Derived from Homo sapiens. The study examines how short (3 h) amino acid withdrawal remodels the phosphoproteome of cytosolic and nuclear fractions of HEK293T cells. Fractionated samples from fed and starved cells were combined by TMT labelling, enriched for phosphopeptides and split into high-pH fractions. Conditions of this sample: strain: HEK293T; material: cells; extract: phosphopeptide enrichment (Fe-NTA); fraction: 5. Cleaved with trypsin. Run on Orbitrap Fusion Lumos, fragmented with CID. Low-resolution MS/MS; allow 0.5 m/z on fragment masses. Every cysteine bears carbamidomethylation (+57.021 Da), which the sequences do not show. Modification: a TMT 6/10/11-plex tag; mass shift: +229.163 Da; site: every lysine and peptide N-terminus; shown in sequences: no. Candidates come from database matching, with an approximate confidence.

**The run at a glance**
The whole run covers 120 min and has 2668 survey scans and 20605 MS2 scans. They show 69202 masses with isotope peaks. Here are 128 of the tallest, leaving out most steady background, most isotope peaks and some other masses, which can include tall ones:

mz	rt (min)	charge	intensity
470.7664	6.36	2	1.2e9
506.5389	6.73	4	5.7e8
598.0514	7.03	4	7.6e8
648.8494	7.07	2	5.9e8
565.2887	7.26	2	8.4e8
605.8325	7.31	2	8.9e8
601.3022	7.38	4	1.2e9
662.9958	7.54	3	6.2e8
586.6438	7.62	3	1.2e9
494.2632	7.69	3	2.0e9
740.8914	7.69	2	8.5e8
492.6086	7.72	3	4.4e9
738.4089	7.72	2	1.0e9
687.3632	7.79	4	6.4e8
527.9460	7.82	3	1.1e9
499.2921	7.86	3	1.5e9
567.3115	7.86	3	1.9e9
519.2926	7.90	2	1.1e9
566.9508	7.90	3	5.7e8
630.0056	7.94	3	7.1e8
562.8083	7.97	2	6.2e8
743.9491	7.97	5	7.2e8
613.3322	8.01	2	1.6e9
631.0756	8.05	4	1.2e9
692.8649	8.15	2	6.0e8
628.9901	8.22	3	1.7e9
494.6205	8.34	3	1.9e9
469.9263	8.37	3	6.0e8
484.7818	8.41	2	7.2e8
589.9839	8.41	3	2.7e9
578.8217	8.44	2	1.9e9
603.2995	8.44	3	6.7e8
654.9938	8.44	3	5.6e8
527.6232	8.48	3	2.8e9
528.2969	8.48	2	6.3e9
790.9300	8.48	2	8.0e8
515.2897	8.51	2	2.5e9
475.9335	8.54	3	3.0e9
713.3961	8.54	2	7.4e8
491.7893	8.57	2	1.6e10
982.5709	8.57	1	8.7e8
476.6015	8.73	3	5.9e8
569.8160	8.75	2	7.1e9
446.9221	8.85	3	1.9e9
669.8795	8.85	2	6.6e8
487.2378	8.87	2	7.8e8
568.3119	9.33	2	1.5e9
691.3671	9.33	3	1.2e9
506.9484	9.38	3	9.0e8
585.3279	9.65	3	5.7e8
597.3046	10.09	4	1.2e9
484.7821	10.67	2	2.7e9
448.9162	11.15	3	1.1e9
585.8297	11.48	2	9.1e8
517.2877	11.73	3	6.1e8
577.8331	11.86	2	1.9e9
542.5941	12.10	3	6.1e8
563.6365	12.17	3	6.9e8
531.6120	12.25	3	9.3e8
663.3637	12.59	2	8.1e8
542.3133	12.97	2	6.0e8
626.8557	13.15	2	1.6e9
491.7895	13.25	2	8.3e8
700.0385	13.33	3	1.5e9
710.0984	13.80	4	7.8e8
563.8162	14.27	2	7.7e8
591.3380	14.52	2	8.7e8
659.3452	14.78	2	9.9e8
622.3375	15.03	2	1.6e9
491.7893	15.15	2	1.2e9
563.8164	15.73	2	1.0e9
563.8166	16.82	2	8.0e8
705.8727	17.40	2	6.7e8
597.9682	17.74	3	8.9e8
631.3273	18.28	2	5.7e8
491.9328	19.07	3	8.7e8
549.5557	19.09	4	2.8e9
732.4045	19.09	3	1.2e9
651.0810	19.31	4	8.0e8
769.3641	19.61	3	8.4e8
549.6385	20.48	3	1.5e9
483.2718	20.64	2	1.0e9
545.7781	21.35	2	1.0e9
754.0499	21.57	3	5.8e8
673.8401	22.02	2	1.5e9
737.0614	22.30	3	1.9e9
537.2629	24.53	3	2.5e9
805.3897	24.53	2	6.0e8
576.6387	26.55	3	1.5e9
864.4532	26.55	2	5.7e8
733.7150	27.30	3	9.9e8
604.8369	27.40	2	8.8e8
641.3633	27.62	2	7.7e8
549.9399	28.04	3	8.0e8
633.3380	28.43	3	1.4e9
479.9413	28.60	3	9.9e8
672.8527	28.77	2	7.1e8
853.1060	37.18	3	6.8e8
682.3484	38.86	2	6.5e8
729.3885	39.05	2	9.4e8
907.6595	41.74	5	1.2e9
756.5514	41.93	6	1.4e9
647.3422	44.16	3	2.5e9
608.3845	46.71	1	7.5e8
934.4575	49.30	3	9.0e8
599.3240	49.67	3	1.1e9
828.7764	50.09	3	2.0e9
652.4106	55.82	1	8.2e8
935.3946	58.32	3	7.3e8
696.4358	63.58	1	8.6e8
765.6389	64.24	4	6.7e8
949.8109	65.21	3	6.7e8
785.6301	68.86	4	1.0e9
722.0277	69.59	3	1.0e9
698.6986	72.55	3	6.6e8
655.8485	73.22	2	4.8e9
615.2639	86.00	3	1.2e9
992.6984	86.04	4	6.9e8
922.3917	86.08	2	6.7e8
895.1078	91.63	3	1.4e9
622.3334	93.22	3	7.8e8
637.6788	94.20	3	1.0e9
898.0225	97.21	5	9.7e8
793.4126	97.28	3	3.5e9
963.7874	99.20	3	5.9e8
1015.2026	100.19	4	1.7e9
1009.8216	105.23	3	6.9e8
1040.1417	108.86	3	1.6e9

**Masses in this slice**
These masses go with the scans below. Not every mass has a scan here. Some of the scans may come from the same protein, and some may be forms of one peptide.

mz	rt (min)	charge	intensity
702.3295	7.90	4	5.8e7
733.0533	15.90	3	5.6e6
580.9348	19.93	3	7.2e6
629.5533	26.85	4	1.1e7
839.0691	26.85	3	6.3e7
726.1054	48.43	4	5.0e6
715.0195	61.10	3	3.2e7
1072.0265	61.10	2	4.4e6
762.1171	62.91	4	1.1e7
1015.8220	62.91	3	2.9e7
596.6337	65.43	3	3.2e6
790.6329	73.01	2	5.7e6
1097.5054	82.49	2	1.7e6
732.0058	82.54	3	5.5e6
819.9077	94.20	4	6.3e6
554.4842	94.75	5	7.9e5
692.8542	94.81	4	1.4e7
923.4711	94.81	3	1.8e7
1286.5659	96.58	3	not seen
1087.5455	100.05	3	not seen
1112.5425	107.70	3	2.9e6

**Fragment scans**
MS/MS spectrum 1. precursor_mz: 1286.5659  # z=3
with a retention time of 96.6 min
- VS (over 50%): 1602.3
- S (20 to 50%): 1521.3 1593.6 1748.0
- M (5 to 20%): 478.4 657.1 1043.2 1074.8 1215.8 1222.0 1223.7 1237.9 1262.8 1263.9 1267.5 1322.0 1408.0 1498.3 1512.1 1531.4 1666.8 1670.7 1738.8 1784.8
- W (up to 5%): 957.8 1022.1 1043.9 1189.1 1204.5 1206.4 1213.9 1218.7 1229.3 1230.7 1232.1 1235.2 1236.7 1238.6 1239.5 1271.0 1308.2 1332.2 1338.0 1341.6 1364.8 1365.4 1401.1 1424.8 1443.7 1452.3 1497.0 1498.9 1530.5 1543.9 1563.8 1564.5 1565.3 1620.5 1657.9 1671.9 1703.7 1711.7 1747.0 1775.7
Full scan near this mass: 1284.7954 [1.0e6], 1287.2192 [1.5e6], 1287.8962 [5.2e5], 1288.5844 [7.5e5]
Putative peptide: no peptide assigned

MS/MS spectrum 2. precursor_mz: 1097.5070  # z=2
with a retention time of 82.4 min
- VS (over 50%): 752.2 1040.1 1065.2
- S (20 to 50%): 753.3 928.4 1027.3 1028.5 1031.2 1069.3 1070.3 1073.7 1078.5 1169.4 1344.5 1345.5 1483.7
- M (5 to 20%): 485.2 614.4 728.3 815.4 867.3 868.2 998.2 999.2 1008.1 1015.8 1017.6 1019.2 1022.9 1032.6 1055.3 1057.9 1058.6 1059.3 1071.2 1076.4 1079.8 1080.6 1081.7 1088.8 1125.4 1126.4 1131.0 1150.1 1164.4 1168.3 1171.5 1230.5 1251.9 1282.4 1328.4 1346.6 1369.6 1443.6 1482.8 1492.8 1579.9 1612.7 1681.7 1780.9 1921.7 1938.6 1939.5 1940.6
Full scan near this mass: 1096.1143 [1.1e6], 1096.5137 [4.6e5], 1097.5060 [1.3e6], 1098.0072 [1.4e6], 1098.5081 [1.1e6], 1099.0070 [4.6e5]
Putative peptide: S[+79.9663]VSENSLVAMDFSGQTGR
ID confidence: 0.75
Not ruled out: SVS[+79.9663]ENSLVAMDFSGQTGR (confidence 0.25)
The peaks do not settle the modification site.
Labelled peaks for the first candidate: 485.2 (b3-H3PO4), 614.4 (b4-H3PO4), 728.3 (b5-H3PO4), 752.2 (y7), 815.4 (b6-H3PO4), 867.3 (y8), 928.4 (b7-H3PO4), 1027.3 (b8-H3PO4), 1028.5 (b8-H3PO4+i), 1069.3 (y10), 1088.8 (p-H2O^2), 1125.4 (b8), 1126.4 (b8+i), 1344.5 (b11-H3PO4), 1482.8 (y14), 1681.7 (y16-NH3), 1780.9 (y17-NH3), 1921.7 (b17-H3PO4)

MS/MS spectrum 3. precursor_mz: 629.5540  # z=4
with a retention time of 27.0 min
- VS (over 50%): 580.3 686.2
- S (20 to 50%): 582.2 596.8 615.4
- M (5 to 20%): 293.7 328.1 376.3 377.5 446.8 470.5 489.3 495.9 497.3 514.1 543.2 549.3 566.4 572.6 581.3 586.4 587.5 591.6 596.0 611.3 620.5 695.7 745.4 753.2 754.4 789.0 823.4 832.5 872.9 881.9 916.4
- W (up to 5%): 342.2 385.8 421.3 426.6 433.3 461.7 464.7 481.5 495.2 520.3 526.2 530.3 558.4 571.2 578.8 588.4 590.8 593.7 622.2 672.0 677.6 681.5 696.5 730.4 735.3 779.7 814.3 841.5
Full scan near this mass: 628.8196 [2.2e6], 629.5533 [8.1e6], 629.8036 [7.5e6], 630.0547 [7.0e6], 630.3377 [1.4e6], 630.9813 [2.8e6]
Putative peptide: NHSDSSTSESEVSSVS[+79.9663]PLK
ID confidence: 0.99
Not ruled out: none
Labelled peaks: 293.7 (y3^2), 376.3 (y1), 489.3 (y2), 586.4 (y3), 695.7 (b11^2), 730.4 (y12-H3PO4^2), 745.4 (b12^2), 753.2 (y4 or b5-NH3), 789.0 (b13^2), 823.4 (b14-H2O^2), 832.5 (b14^2), 841.5 (y6-H3PO4), 881.9 (b15^2), 916.4 (b16-H3PO4^2)

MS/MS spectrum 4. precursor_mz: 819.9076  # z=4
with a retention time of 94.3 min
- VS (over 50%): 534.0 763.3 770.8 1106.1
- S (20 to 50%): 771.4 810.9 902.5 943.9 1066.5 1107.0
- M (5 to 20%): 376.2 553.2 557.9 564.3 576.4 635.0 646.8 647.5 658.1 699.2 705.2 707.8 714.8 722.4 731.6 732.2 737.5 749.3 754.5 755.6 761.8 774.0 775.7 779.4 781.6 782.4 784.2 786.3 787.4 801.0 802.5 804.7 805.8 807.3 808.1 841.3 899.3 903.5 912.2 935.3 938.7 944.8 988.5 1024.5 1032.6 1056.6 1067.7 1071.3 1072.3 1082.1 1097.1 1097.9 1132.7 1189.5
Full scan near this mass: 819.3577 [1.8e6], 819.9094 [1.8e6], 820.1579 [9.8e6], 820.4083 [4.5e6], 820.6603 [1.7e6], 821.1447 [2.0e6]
Putative peptide: GLLASDLNTDGDM[+15.9949]RVT[+79.9663]PEPGAGPTQGLLR
ID confidence: 0.90
Not ruled out: none
Labelled peaks: 534.0 (y11^2), 646.8 (y13^2), 737.5 (y14^2), 784.2 (y7), 786.3 (b6), 841.3 (y8), 899.3 (b7), 902.5 (b15^2), 938.7 (y17^2), 943.9 (b16-H3PO4^2), 1024.5 (y19^2), 1066.5 (y11), 1067.7 (y11+i), 1082.1 (y20^2), 1097.1 (b18-H2O^2), 1106.1 (b18^2), 1132.7 (y21^2), 1189.5 (y22^2)

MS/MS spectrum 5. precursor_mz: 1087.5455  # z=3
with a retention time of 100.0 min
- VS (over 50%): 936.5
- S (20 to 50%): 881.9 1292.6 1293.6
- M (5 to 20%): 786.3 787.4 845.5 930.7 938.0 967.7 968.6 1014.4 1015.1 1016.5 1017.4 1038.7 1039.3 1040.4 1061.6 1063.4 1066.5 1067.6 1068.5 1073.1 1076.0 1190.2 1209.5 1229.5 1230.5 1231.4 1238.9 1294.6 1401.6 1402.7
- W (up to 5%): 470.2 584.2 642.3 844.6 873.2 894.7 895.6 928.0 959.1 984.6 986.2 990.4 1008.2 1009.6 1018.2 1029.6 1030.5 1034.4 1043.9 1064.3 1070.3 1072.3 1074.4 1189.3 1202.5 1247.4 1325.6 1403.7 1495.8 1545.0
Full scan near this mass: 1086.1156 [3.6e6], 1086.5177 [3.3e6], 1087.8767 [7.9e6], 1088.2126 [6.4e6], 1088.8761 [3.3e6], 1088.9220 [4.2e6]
Relative to scan 4, this peptide measures about 15.99 Da lighter. Shared peaks include scan 4's b6 and y11. Shifted by that mass, divided by the ion's charge: that scan's y17^2 to 930.7, y19^2 to 1016.5.
Putative peptide: GLLASDLNTDGDMRVT[+79.9663]PEPGAGPTQGLLR
ID confidence: 0.90
Not ruled out: none
Labelled peaks: 584.2 (b4), 786.3 (b6), 881.9 (y17-H3PO4^2), 930.7 (y17^2), 936.5 (b16-H3PO4^2), 967.7 (y19-H3PO4^2), 984.6 (b17-H3PO4^2), 1016.5 (y19^2), 1066.5 (y11), 1067.6 (y11+i), 1190.2 (b22-H3PO4^2), 1229.5 (b10), 1230.5 (b10+i), 1292.6 (y13), 1293.6 (y13+i), 1325.6 (y26-H3PO4^2), 1401.6 (b12)

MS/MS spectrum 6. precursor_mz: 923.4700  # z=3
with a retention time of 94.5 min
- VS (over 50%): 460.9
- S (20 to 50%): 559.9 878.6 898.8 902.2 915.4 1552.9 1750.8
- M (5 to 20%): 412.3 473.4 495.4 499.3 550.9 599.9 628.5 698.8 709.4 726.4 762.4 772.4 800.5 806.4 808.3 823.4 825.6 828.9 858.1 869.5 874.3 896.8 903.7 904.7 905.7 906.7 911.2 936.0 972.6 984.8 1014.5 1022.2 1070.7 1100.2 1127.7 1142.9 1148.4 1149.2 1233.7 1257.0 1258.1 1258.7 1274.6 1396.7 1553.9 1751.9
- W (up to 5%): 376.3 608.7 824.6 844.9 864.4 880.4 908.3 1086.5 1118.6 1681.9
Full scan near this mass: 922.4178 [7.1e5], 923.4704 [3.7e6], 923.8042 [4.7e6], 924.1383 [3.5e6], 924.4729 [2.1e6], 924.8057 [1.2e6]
Putative peptide: GVLEGDDVLFYDES[+79.9663]PPPRPK
ID confidence: 0.99
Not ruled out: none
Labelled peaks: 376.3 (y1), 412.3 (y5^2), 460.9 (y6^2), 473.4 (y2), 495.4 (y7-H3PO4^2), 559.9 (y8-H3PO4^2), 628.5 (b4), 698.8 (y10-H3PO4^2), 726.4 (y4), 772.4 (y11-H3PO4^2 or a6), 800.5 (b6), 823.4 (y5), 824.6 (y5+i), 828.9 (y12-H3PO4^2), 903.7 (y6-NH3), 915.4 (b7), 936.0 (y14-H3PO4^2), 1014.5 (b8), 1022.2 (b16^2 or y16-H3PO4^2), 1086.5 (y17-H3PO4^2), 1118.6 (y8-H3PO4), 1127.7 (b9), 1233.7 (y9-H3PO4), 1274.6 (b10), 1396.7 (y10-H3PO4), 1552.9 (b12), 1553.9 (b12+i), 1681.9 (b13), 1750.8 (b14-H3PO4), 1751.9 (b14-H3PO4+i)

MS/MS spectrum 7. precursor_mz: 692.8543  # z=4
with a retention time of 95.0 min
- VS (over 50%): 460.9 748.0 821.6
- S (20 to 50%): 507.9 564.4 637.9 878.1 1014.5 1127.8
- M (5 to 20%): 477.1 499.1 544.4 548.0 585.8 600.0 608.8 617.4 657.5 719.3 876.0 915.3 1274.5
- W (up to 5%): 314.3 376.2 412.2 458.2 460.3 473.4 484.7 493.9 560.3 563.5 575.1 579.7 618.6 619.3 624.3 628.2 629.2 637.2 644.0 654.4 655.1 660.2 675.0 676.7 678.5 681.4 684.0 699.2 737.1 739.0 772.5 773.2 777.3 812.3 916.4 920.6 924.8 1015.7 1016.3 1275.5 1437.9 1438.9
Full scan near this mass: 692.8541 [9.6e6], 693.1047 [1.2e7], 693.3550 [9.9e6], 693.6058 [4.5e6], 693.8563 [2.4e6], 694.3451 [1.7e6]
The same neutral mass as scan 6, at another charge and at about the same time. Shared peaks include scan 6's b7, b8, b9, b10, y1, y2, y5^2 and y6^2.
Putative peptide: GVLEGDDVLFYDES[+79.9663]PPPRPK
ID confidence: 0.99
Not ruled out: none
Labelled peaks: 376.2 (y1), 412.2 (y5^2), 460.9 (y6^2), 473.4 (y2), 507.9 (b8^2), 544.4 (y7^2), 548.0 (y11^3), 564.4 (b9^2), 585.8 (y12^3), 608.8 (y8^2), 617.4 (y9-H3PO4^2), 628.2 (b4), 637.9 (b10^2), 719.3 (b11^2), 748.0 (y10^2), 812.3 (y11-H2O^2), 821.6 (y11^2), 876.0 (b14-H3PO4^2), 878.1 (y12^2), 915.3 (b7), 916.4 (b7+i), 1014.5 (b8), 1015.7 (b8+i), 1127.8 (b9), 1274.5 (b10), 1275.5 (b10+i)

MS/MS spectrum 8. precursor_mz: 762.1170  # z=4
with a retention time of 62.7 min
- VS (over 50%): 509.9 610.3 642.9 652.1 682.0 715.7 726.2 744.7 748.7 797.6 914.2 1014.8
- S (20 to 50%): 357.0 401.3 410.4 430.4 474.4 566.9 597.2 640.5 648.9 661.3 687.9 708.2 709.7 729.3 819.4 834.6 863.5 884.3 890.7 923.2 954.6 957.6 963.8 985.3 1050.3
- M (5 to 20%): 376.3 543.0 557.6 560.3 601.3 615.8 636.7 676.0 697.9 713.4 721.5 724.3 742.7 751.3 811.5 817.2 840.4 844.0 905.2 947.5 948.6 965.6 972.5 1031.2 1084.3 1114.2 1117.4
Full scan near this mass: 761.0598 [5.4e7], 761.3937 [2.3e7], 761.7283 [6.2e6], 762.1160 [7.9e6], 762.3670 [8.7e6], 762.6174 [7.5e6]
Putative peptide: GTTATSAQANSTPTSVASVVTSAES[+79.9663]PASR
ID confidence: 0.90
Not ruled out: GTTATSAQANSTPTSVASVVTSAESPAS[+79.9663]R (confidence 0.10)
The peaks do not settle the modification site.
Labelled peaks for the first candidate: 430.4 (y4), 560.3 (b4), 597.2 (y5), 661.3 (b5), 726.2 (y6), 819.4 (b7), 844.0 (b16-H2O^2), 863.5 (y17^2), 884.3 (y8), 914.2 (y18^2), 947.5 (b8), 957.6 (y19^2), 965.6 (y20-H3PO4^2), 972.5 (b19-H2O^2), 985.3 (y9), 1014.8 (y20^2), 1031.2 (b20^2), 1050.3 (y21^2), 1084.3 (y10), 1114.2 (y22^2)

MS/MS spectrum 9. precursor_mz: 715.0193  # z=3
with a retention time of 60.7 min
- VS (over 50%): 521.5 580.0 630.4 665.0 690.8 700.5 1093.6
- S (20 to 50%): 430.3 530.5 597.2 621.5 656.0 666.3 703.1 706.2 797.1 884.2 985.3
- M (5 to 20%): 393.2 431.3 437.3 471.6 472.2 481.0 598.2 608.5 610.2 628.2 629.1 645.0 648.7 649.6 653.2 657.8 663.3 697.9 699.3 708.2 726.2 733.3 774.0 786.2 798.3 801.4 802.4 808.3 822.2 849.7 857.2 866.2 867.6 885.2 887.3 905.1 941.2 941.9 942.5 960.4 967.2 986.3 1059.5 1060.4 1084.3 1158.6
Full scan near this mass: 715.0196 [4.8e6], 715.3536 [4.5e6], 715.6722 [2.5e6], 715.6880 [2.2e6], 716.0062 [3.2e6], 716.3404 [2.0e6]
Compared with scan 8, this peptide measures about 902.40 Da lighter. Recurring here: that scan's y4, y5, y6, y8, y9 and y10. Shifted by that mass, divided by the ion's charge: that scan's b20^2 to 580.0 (b10^2 here).
Putative peptide: STPTSVASVVTSAES[+79.9663]PASR
ID confidence: 0.99
Not ruled out: none
Labelled peaks: 430.3 (y4), 431.3 (y4+i), 521.5 (b9-H2O^2), 530.5 (b9^2), 580.0 (b10^2), 597.2 (y5), 621.5 (b11-H2O^2), 628.2 (y6-H3PO4), 629.1 (y6-H3PO4+i), 630.4 (b11^2), 665.0 (b12-H2O^2), 699.3 (y7-H3PO4), 700.5 (b13-H2O^2), 703.1 (b5), 708.2 (y6-H2O), 726.2 (y6), 774.0 (b14^2), 786.2 (y8-H3PO4), 797.1 (y7), 798.3 (y7+i), 808.3 (b15-H3PO4^2), 866.2 (y8-H2O), 884.2 (y8), 885.2 (y8+i), 887.3 (y9-H3PO4), 905.1 (y18-H2O^2), 941.2 (b17^2), 942.5 (b8-H2O), 960.4 (b8), 967.2 (y9-H2O), 985.3 (y9), 986.3 (y9+i), 1059.5 (b9), 1060.4 (b9+i), 1084.3 (y10), 1158.6 (b10)

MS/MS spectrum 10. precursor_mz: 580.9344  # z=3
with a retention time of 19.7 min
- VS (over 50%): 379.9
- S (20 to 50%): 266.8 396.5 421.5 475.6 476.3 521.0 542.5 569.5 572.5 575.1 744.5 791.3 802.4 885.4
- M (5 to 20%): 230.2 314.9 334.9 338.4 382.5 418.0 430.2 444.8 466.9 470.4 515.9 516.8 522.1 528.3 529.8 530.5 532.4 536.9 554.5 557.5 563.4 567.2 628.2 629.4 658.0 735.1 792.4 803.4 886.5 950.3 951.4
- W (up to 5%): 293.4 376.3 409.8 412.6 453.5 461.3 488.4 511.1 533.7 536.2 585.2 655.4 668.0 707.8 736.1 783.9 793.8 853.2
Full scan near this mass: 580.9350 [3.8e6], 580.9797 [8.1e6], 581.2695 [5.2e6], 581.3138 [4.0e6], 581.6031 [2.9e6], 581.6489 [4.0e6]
Putative peptide: HFNYPST[+79.9663]PPSER
ID confidence: 0.80
Not ruled out: HFNYPS[+79.9663]TPPSER (confidence 0.15)
The peaks do not settle the modification site.
Labelled peaks for the first candidate: 314.9 (b3^2), 334.9 (y6-H3PO4^2), 396.5 (b4^2), 444.8 (b5^2), 475.6 (y8^2), 529.8 (b7-H3PO4^2), 557.5 (y9^2), 567.2 (y5-H2O), 575.1 (p-H2O^3), 585.2 (y5), 628.2 (b3), 735.1 (b11-H3PO4^2), 783.9 (b11^2), 791.3 (b4), 792.4 (b4+i), 853.2 (y7), 950.3 (y8)

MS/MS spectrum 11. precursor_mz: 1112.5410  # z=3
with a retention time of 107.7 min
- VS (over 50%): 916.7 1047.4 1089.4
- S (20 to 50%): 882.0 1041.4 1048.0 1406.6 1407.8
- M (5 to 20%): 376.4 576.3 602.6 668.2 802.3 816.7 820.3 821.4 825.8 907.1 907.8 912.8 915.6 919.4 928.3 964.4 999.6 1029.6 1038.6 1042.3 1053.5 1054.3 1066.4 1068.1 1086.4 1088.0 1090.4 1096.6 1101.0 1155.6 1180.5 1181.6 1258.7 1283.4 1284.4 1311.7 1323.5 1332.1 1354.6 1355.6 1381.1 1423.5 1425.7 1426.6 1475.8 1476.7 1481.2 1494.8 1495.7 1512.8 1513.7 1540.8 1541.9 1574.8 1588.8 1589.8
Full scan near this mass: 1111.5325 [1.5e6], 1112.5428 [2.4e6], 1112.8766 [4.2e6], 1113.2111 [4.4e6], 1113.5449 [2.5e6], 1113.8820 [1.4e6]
Putative peptide: YSTSPYLLEAASHLS[+79.9663]PENFVEDEAK
ID confidence: 0.99
Not ruled out: none
Labelled peaks: 376.4 (y1), 576.3 (y3), 668.2 (b4), 802.3 (y5-H2O), 820.3 (y5), 825.8 (b13^2), 882.0 (b14^2), 907.1 (y14-H3PO4^2), 912.8 (y13^2), 916.7 (b15-H3PO4^2), 919.4 (y6), 928.3 (b6), 1029.6 (b17-H3PO4^2), 1041.4 (b7), 1042.3 (b7+i), 1066.4 (y7), 1086.4 (b18-H3PO4^2), 1155.6 (y19-H3PO4^2), 1180.5 (y8), 1181.6 (y8+i), 1258.7 (b20^2), 1283.4 (b9), 1284.4 (b9+i), 1323.5 (b21^2), 1354.6 (b10), 1355.6 (b10+i), 1381.1 (b22^2), 1406.6 (y10), 1423.5 (y24-H3PO4^2), 1425.7 (b11), 1426.6 (b11+i), 1475.8 (y11-H3PO4), 1512.8 (b12), 1513.7 (b12+i), 1588.8 (y12-H3PO4), 1589.8 (y12-H3PO4+i)

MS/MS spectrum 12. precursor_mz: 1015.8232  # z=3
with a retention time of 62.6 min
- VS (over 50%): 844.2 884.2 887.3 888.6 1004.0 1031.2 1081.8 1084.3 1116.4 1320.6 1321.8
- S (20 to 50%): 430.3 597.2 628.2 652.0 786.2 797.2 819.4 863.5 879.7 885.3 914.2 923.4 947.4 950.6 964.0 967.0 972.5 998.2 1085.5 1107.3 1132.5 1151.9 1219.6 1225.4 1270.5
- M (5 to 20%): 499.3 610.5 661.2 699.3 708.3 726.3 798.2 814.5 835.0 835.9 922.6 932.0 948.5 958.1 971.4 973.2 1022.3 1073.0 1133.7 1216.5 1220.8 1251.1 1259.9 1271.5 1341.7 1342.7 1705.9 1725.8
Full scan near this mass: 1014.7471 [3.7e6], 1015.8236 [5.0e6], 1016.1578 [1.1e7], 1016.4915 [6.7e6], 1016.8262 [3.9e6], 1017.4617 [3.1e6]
The same neutral mass as scan 8, in a different charge state and at about the same time. Shared peaks include that scan's b20^2, y4, y5, y6, y8, y10, y17^2 and y18^2.
Putative peptide: GTTATSAQANSTPTSVASVVTSAES[+79.9663]PASR
ID confidence: 0.90
Not ruled out: GTTATSAQANSTPTSVASVVTSAESPAS[+79.9663]R (confidence 0.10)
The peaks do not settle the modification site.
Labelled peaks for the first candidate: 430.3 (y4), 499.3 (y5-H3PO4), 597.2 (y5), 610.5 (b11^2), 628.2 (y6-H3PO4), 699.3 (y7-H3PO4), 708.3 (y6-H2O), 726.3 (y6), 786.2 (y8-H3PO4), 797.2 (y7), 798.2 (y7+i), 814.5 (y17-H3PO4^2), 819.4 (b7), 863.5 (y17^2), 884.2 (y8), 885.3 (y8+i), 887.3 (y9-H3PO4), 888.6 (b17^2), 914.2 (y18^2), 932.0 (b18^2), 947.4 (b8), 948.5 (b8+i), 972.5 (b19-H2O^2), 1031.2 (b20^2), 1081.8 (b21^2), 1084.3 (y10), 1132.5 (b10), 1133.7 (b10+i), 1219.6 (b11), 1220.8 (b11+i), 1225.4 (b24^2), 1259.9 (b25-H3PO4^2), 1270.5 (y12), 1271.5 (y12+i), 1320.6 (b12), 1321.8 (b12+i), 1341.7 (y13), 1725.8 (y17)

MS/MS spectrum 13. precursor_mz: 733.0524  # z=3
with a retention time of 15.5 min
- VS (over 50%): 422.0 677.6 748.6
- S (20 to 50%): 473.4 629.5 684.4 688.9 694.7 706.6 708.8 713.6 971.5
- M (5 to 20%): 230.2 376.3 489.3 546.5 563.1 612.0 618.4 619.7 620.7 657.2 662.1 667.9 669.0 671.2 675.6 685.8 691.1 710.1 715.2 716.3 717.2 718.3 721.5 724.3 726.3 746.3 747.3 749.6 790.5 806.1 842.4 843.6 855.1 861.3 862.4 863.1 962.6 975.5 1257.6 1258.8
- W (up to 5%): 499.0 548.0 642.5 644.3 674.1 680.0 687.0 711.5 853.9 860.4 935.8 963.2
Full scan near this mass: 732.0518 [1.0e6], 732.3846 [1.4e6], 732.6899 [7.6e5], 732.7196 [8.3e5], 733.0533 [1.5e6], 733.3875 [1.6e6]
Putative peptide: EKGS[+79.9663]PGQNDQELK
ID confidence: 0.99
Not ruled out: none
Labelled peaks: 376.3 (y1), 422.0 (b4-H3PO4^2), 489.3 (y2), 499.0 (b6-H3PO4^2), 548.0 (b6^2), 563.1 (b7-H3PO4^2), 612.0 (b7^2), 618.4 (y3), 619.7 (b8-H3PO4^2), 629.5 (y9^2), 669.0 (b8^2), 677.6 (b9-H3PO4^2), 726.3 (b9^2), 746.3 (y4), 747.3 (y4+i), 790.5 (b10^2), 806.1 (b11-H3PO4^2), 842.4 (b4-H3PO4), 855.1 (b11^2), 861.3 (y5), 975.5 (y6), 1257.6 (y9), 1258.8 (y9+i)

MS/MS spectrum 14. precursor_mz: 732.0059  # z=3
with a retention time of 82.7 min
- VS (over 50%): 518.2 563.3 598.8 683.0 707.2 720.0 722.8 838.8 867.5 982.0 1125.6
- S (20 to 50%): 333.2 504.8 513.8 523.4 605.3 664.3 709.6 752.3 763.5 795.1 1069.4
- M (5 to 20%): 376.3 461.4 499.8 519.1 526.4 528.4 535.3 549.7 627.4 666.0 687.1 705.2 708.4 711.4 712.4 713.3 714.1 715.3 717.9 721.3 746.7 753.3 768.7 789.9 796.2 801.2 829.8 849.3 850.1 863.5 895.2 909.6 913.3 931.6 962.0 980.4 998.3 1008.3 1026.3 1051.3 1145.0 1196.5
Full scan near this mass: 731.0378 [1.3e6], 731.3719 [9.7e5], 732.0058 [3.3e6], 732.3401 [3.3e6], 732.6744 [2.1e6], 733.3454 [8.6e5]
Putative peptide: SVS[+79.9663]ENSLVAMDFSGQTGR
ID confidence: 0.70
Not ruled out: S[+79.9663]VSENSLVAMDFSGQTGR (confidence 0.20); SVSENS[+79.9663]LVAMDFSGQTGR (confidence 0.05)
The peaks do not settle the modification site.
Labelled peaks for the first candidate: 333.2 (y3), 461.4 (y4), 499.8 (y9^2), 518.2 (y5), 519.1 (y5+i), 535.3 (y10^2), 598.8 (b9^2), 605.3 (y6), 664.3 (b10^2), 746.7 (b12-H3PO4^2), 752.3 (y7), 753.3 (y7+i), 789.9 (b13-H3PO4^2), 838.8 (b13^2), 849.3 (y8-H2O), 867.5 (b14^2 or y8), 913.3 (b6), 931.6 (b15^2), 982.0 (b16^2), 998.3 (y9), 1026.3 (b7), 1069.4 (y10), 1125.6 (b8), 1196.5 (b9)

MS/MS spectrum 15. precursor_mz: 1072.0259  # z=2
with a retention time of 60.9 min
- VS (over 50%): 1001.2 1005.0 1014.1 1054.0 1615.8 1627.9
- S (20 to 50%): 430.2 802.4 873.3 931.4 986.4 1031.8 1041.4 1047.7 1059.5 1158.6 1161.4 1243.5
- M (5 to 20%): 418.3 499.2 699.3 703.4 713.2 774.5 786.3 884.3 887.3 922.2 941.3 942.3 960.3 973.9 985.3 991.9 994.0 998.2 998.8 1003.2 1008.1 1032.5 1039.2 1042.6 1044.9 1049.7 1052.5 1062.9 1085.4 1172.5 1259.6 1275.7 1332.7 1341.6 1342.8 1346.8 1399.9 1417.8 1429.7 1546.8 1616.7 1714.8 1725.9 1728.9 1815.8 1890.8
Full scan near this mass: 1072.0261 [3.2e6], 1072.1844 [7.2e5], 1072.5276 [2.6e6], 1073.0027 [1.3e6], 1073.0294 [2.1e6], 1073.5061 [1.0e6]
The same neutral mass as scan 9, in a different charge state and at about the same time. The peaks in common include scan 9's b5, b8, b9, b10, y4, y8 and y9.
Putative peptide: STPTSVASVVTSAES[+79.9663]PASR
ID confidence: 0.98
Not ruled out: none
Labelled peaks: 418.3 (b2), 430.2 (y4), 499.2 (y5-H3PO4), 699.3 (y7-H3PO4), 703.4 (b5), 774.5 (a6), 786.3 (y8-H3PO4), 802.4 (b6), 873.3 (b7), 884.3 (y8), 887.3 (y9-H3PO4), 960.3 (b8), 985.3 (y9), 986.4 (y10-H3PO4), 1041.4 (b9-H2O), 1042.6 (b9-H2O+i), 1059.5 (b9), 1062.9 (p-H2O^2), 1085.4 (y11-H3PO4), 1158.6 (b10), 1172.5 (y12-H3PO4), 1243.5 (y13-H3PO4), 1259.6 (b11), 1341.6 (y13), 1342.8 (y14-H3PO4), 1346.8 (b12), 1417.8 (b13), 1429.7 (y15-H3PO4), 1546.8 (b14), 1615.8 (b15-H3PO4), 1616.7 (b15-H3PO4+i), 1627.9 (y17-H3PO4), 1725.9 (y17), 1728.9 (y18-H3PO4)

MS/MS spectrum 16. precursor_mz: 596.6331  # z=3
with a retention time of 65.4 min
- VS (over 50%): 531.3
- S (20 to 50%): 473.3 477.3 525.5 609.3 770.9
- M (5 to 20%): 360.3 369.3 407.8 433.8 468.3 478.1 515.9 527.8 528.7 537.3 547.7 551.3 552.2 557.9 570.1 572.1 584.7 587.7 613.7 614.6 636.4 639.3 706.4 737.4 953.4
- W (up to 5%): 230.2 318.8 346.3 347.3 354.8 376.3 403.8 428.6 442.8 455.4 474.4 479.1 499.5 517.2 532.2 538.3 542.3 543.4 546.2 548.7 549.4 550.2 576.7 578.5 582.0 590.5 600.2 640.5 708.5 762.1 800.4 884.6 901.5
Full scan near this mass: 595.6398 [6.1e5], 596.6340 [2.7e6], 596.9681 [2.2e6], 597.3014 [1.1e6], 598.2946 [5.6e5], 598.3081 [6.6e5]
Putative peptide: GVLHT[+79.9663]FSPS[+79.9663]PK
ID confidence: 0.60
Not ruled out: GVLHTFS[+79.9663]PS[+79.9663]PK (confidence 0.35)
The peaks do not settle the modification site.
Labelled peaks for the first candidate: 360.3 (b5-H3PO4^2), 369.3 (y4^2), 376.3 (y1), 433.8 (b6-H3PO4^2), 468.3 (y9^3), 473.3 (y2), 474.4 (y2+i), 477.3 (b7-H3PO4^2), 499.5 (b3), 527.8 (y7-H3PO4^2), 542.3 (y3-H3PO4), 609.3 (b9-H3PO4^2), 636.4 (b4), 639.3 (y4-H3PO4), 737.4 (y4)

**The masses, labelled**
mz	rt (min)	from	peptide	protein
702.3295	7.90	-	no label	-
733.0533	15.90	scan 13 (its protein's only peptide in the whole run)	EKGS[+79.9663]PGQNDQELK	TRIT1 (rests on one peptide)
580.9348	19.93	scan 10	HFNYPST[+79.9663]PPSER (site uncertain)	BRIP1
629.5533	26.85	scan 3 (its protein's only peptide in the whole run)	NHSDSSTSESEVSSVS[+79.9663]PLK	PPP4R2 (rests on one peptide)
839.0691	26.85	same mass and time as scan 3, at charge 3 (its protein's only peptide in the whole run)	NHSDSSTSESEVSSVS[+79.9663]PLK	PPP4R2 (rests on one peptide)
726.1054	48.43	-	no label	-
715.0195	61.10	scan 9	STPTSVASVVTSAES[+79.9663]PASR	GATAD2A
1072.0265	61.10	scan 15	STPTSVASVVTSAES[+79.9663]PASR	GATAD2A
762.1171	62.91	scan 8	GTTATSAQANSTPTSVASVVTSAES[+79.9663]PASR (site uncertain)	GATAD2A
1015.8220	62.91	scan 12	GTTATSAQANSTPTSVASVVTSAES[+79.9663]PASR (site uncertain)	GATAD2A
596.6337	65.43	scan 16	GVLHT[+79.9663]FSPS[+79.9663]PK (site uncertain)	GATAD2A
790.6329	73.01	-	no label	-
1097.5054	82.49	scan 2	S[+79.9663]VSENSLVAMDFSGQTGR (site uncertain)	GRB10
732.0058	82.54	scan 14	SVS[+79.9663]ENSLVAMDFSGQTGR (site uncertain)	GRB10
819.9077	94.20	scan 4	GLLASDLNTDGDM[+15.9949]RVT[+79.9663]PEPGAGPTQGLLR	GATAD2A
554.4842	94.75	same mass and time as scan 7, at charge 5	GVLEGDDVLFYDES[+79.9663]PPPRPK	MCM10
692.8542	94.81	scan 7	GVLEGDDVLFYDES[+79.9663]PPPRPK	MCM10
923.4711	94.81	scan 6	GVLEGDDVLFYDES[+79.9663]PPPRPK	MCM10
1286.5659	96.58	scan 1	no label	-
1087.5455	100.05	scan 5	GLLASDLNTDGDMRVT[+79.9663]PEPGAGPTQGLLR	GATAD2A
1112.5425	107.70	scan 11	YSTSPYLLEAASHLS[+79.9663]PENFVEDEAK	BRIP1

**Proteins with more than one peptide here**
- Scans 4, 5, 8, 9, 12, 15 and 16: 4 peptides of Transcriptional repressor p66-alpha (GATAD2A, Q86YP4). These scans cover residues 34-62, 316-344 and 540-550 of its 633 residues.
- Scans 10 and 11: 2 peptides of Fanconi anemia group J protein (BRIP1, Q9BX63). These scans cover residues 107-118 and 916-940 of its 1249 residues.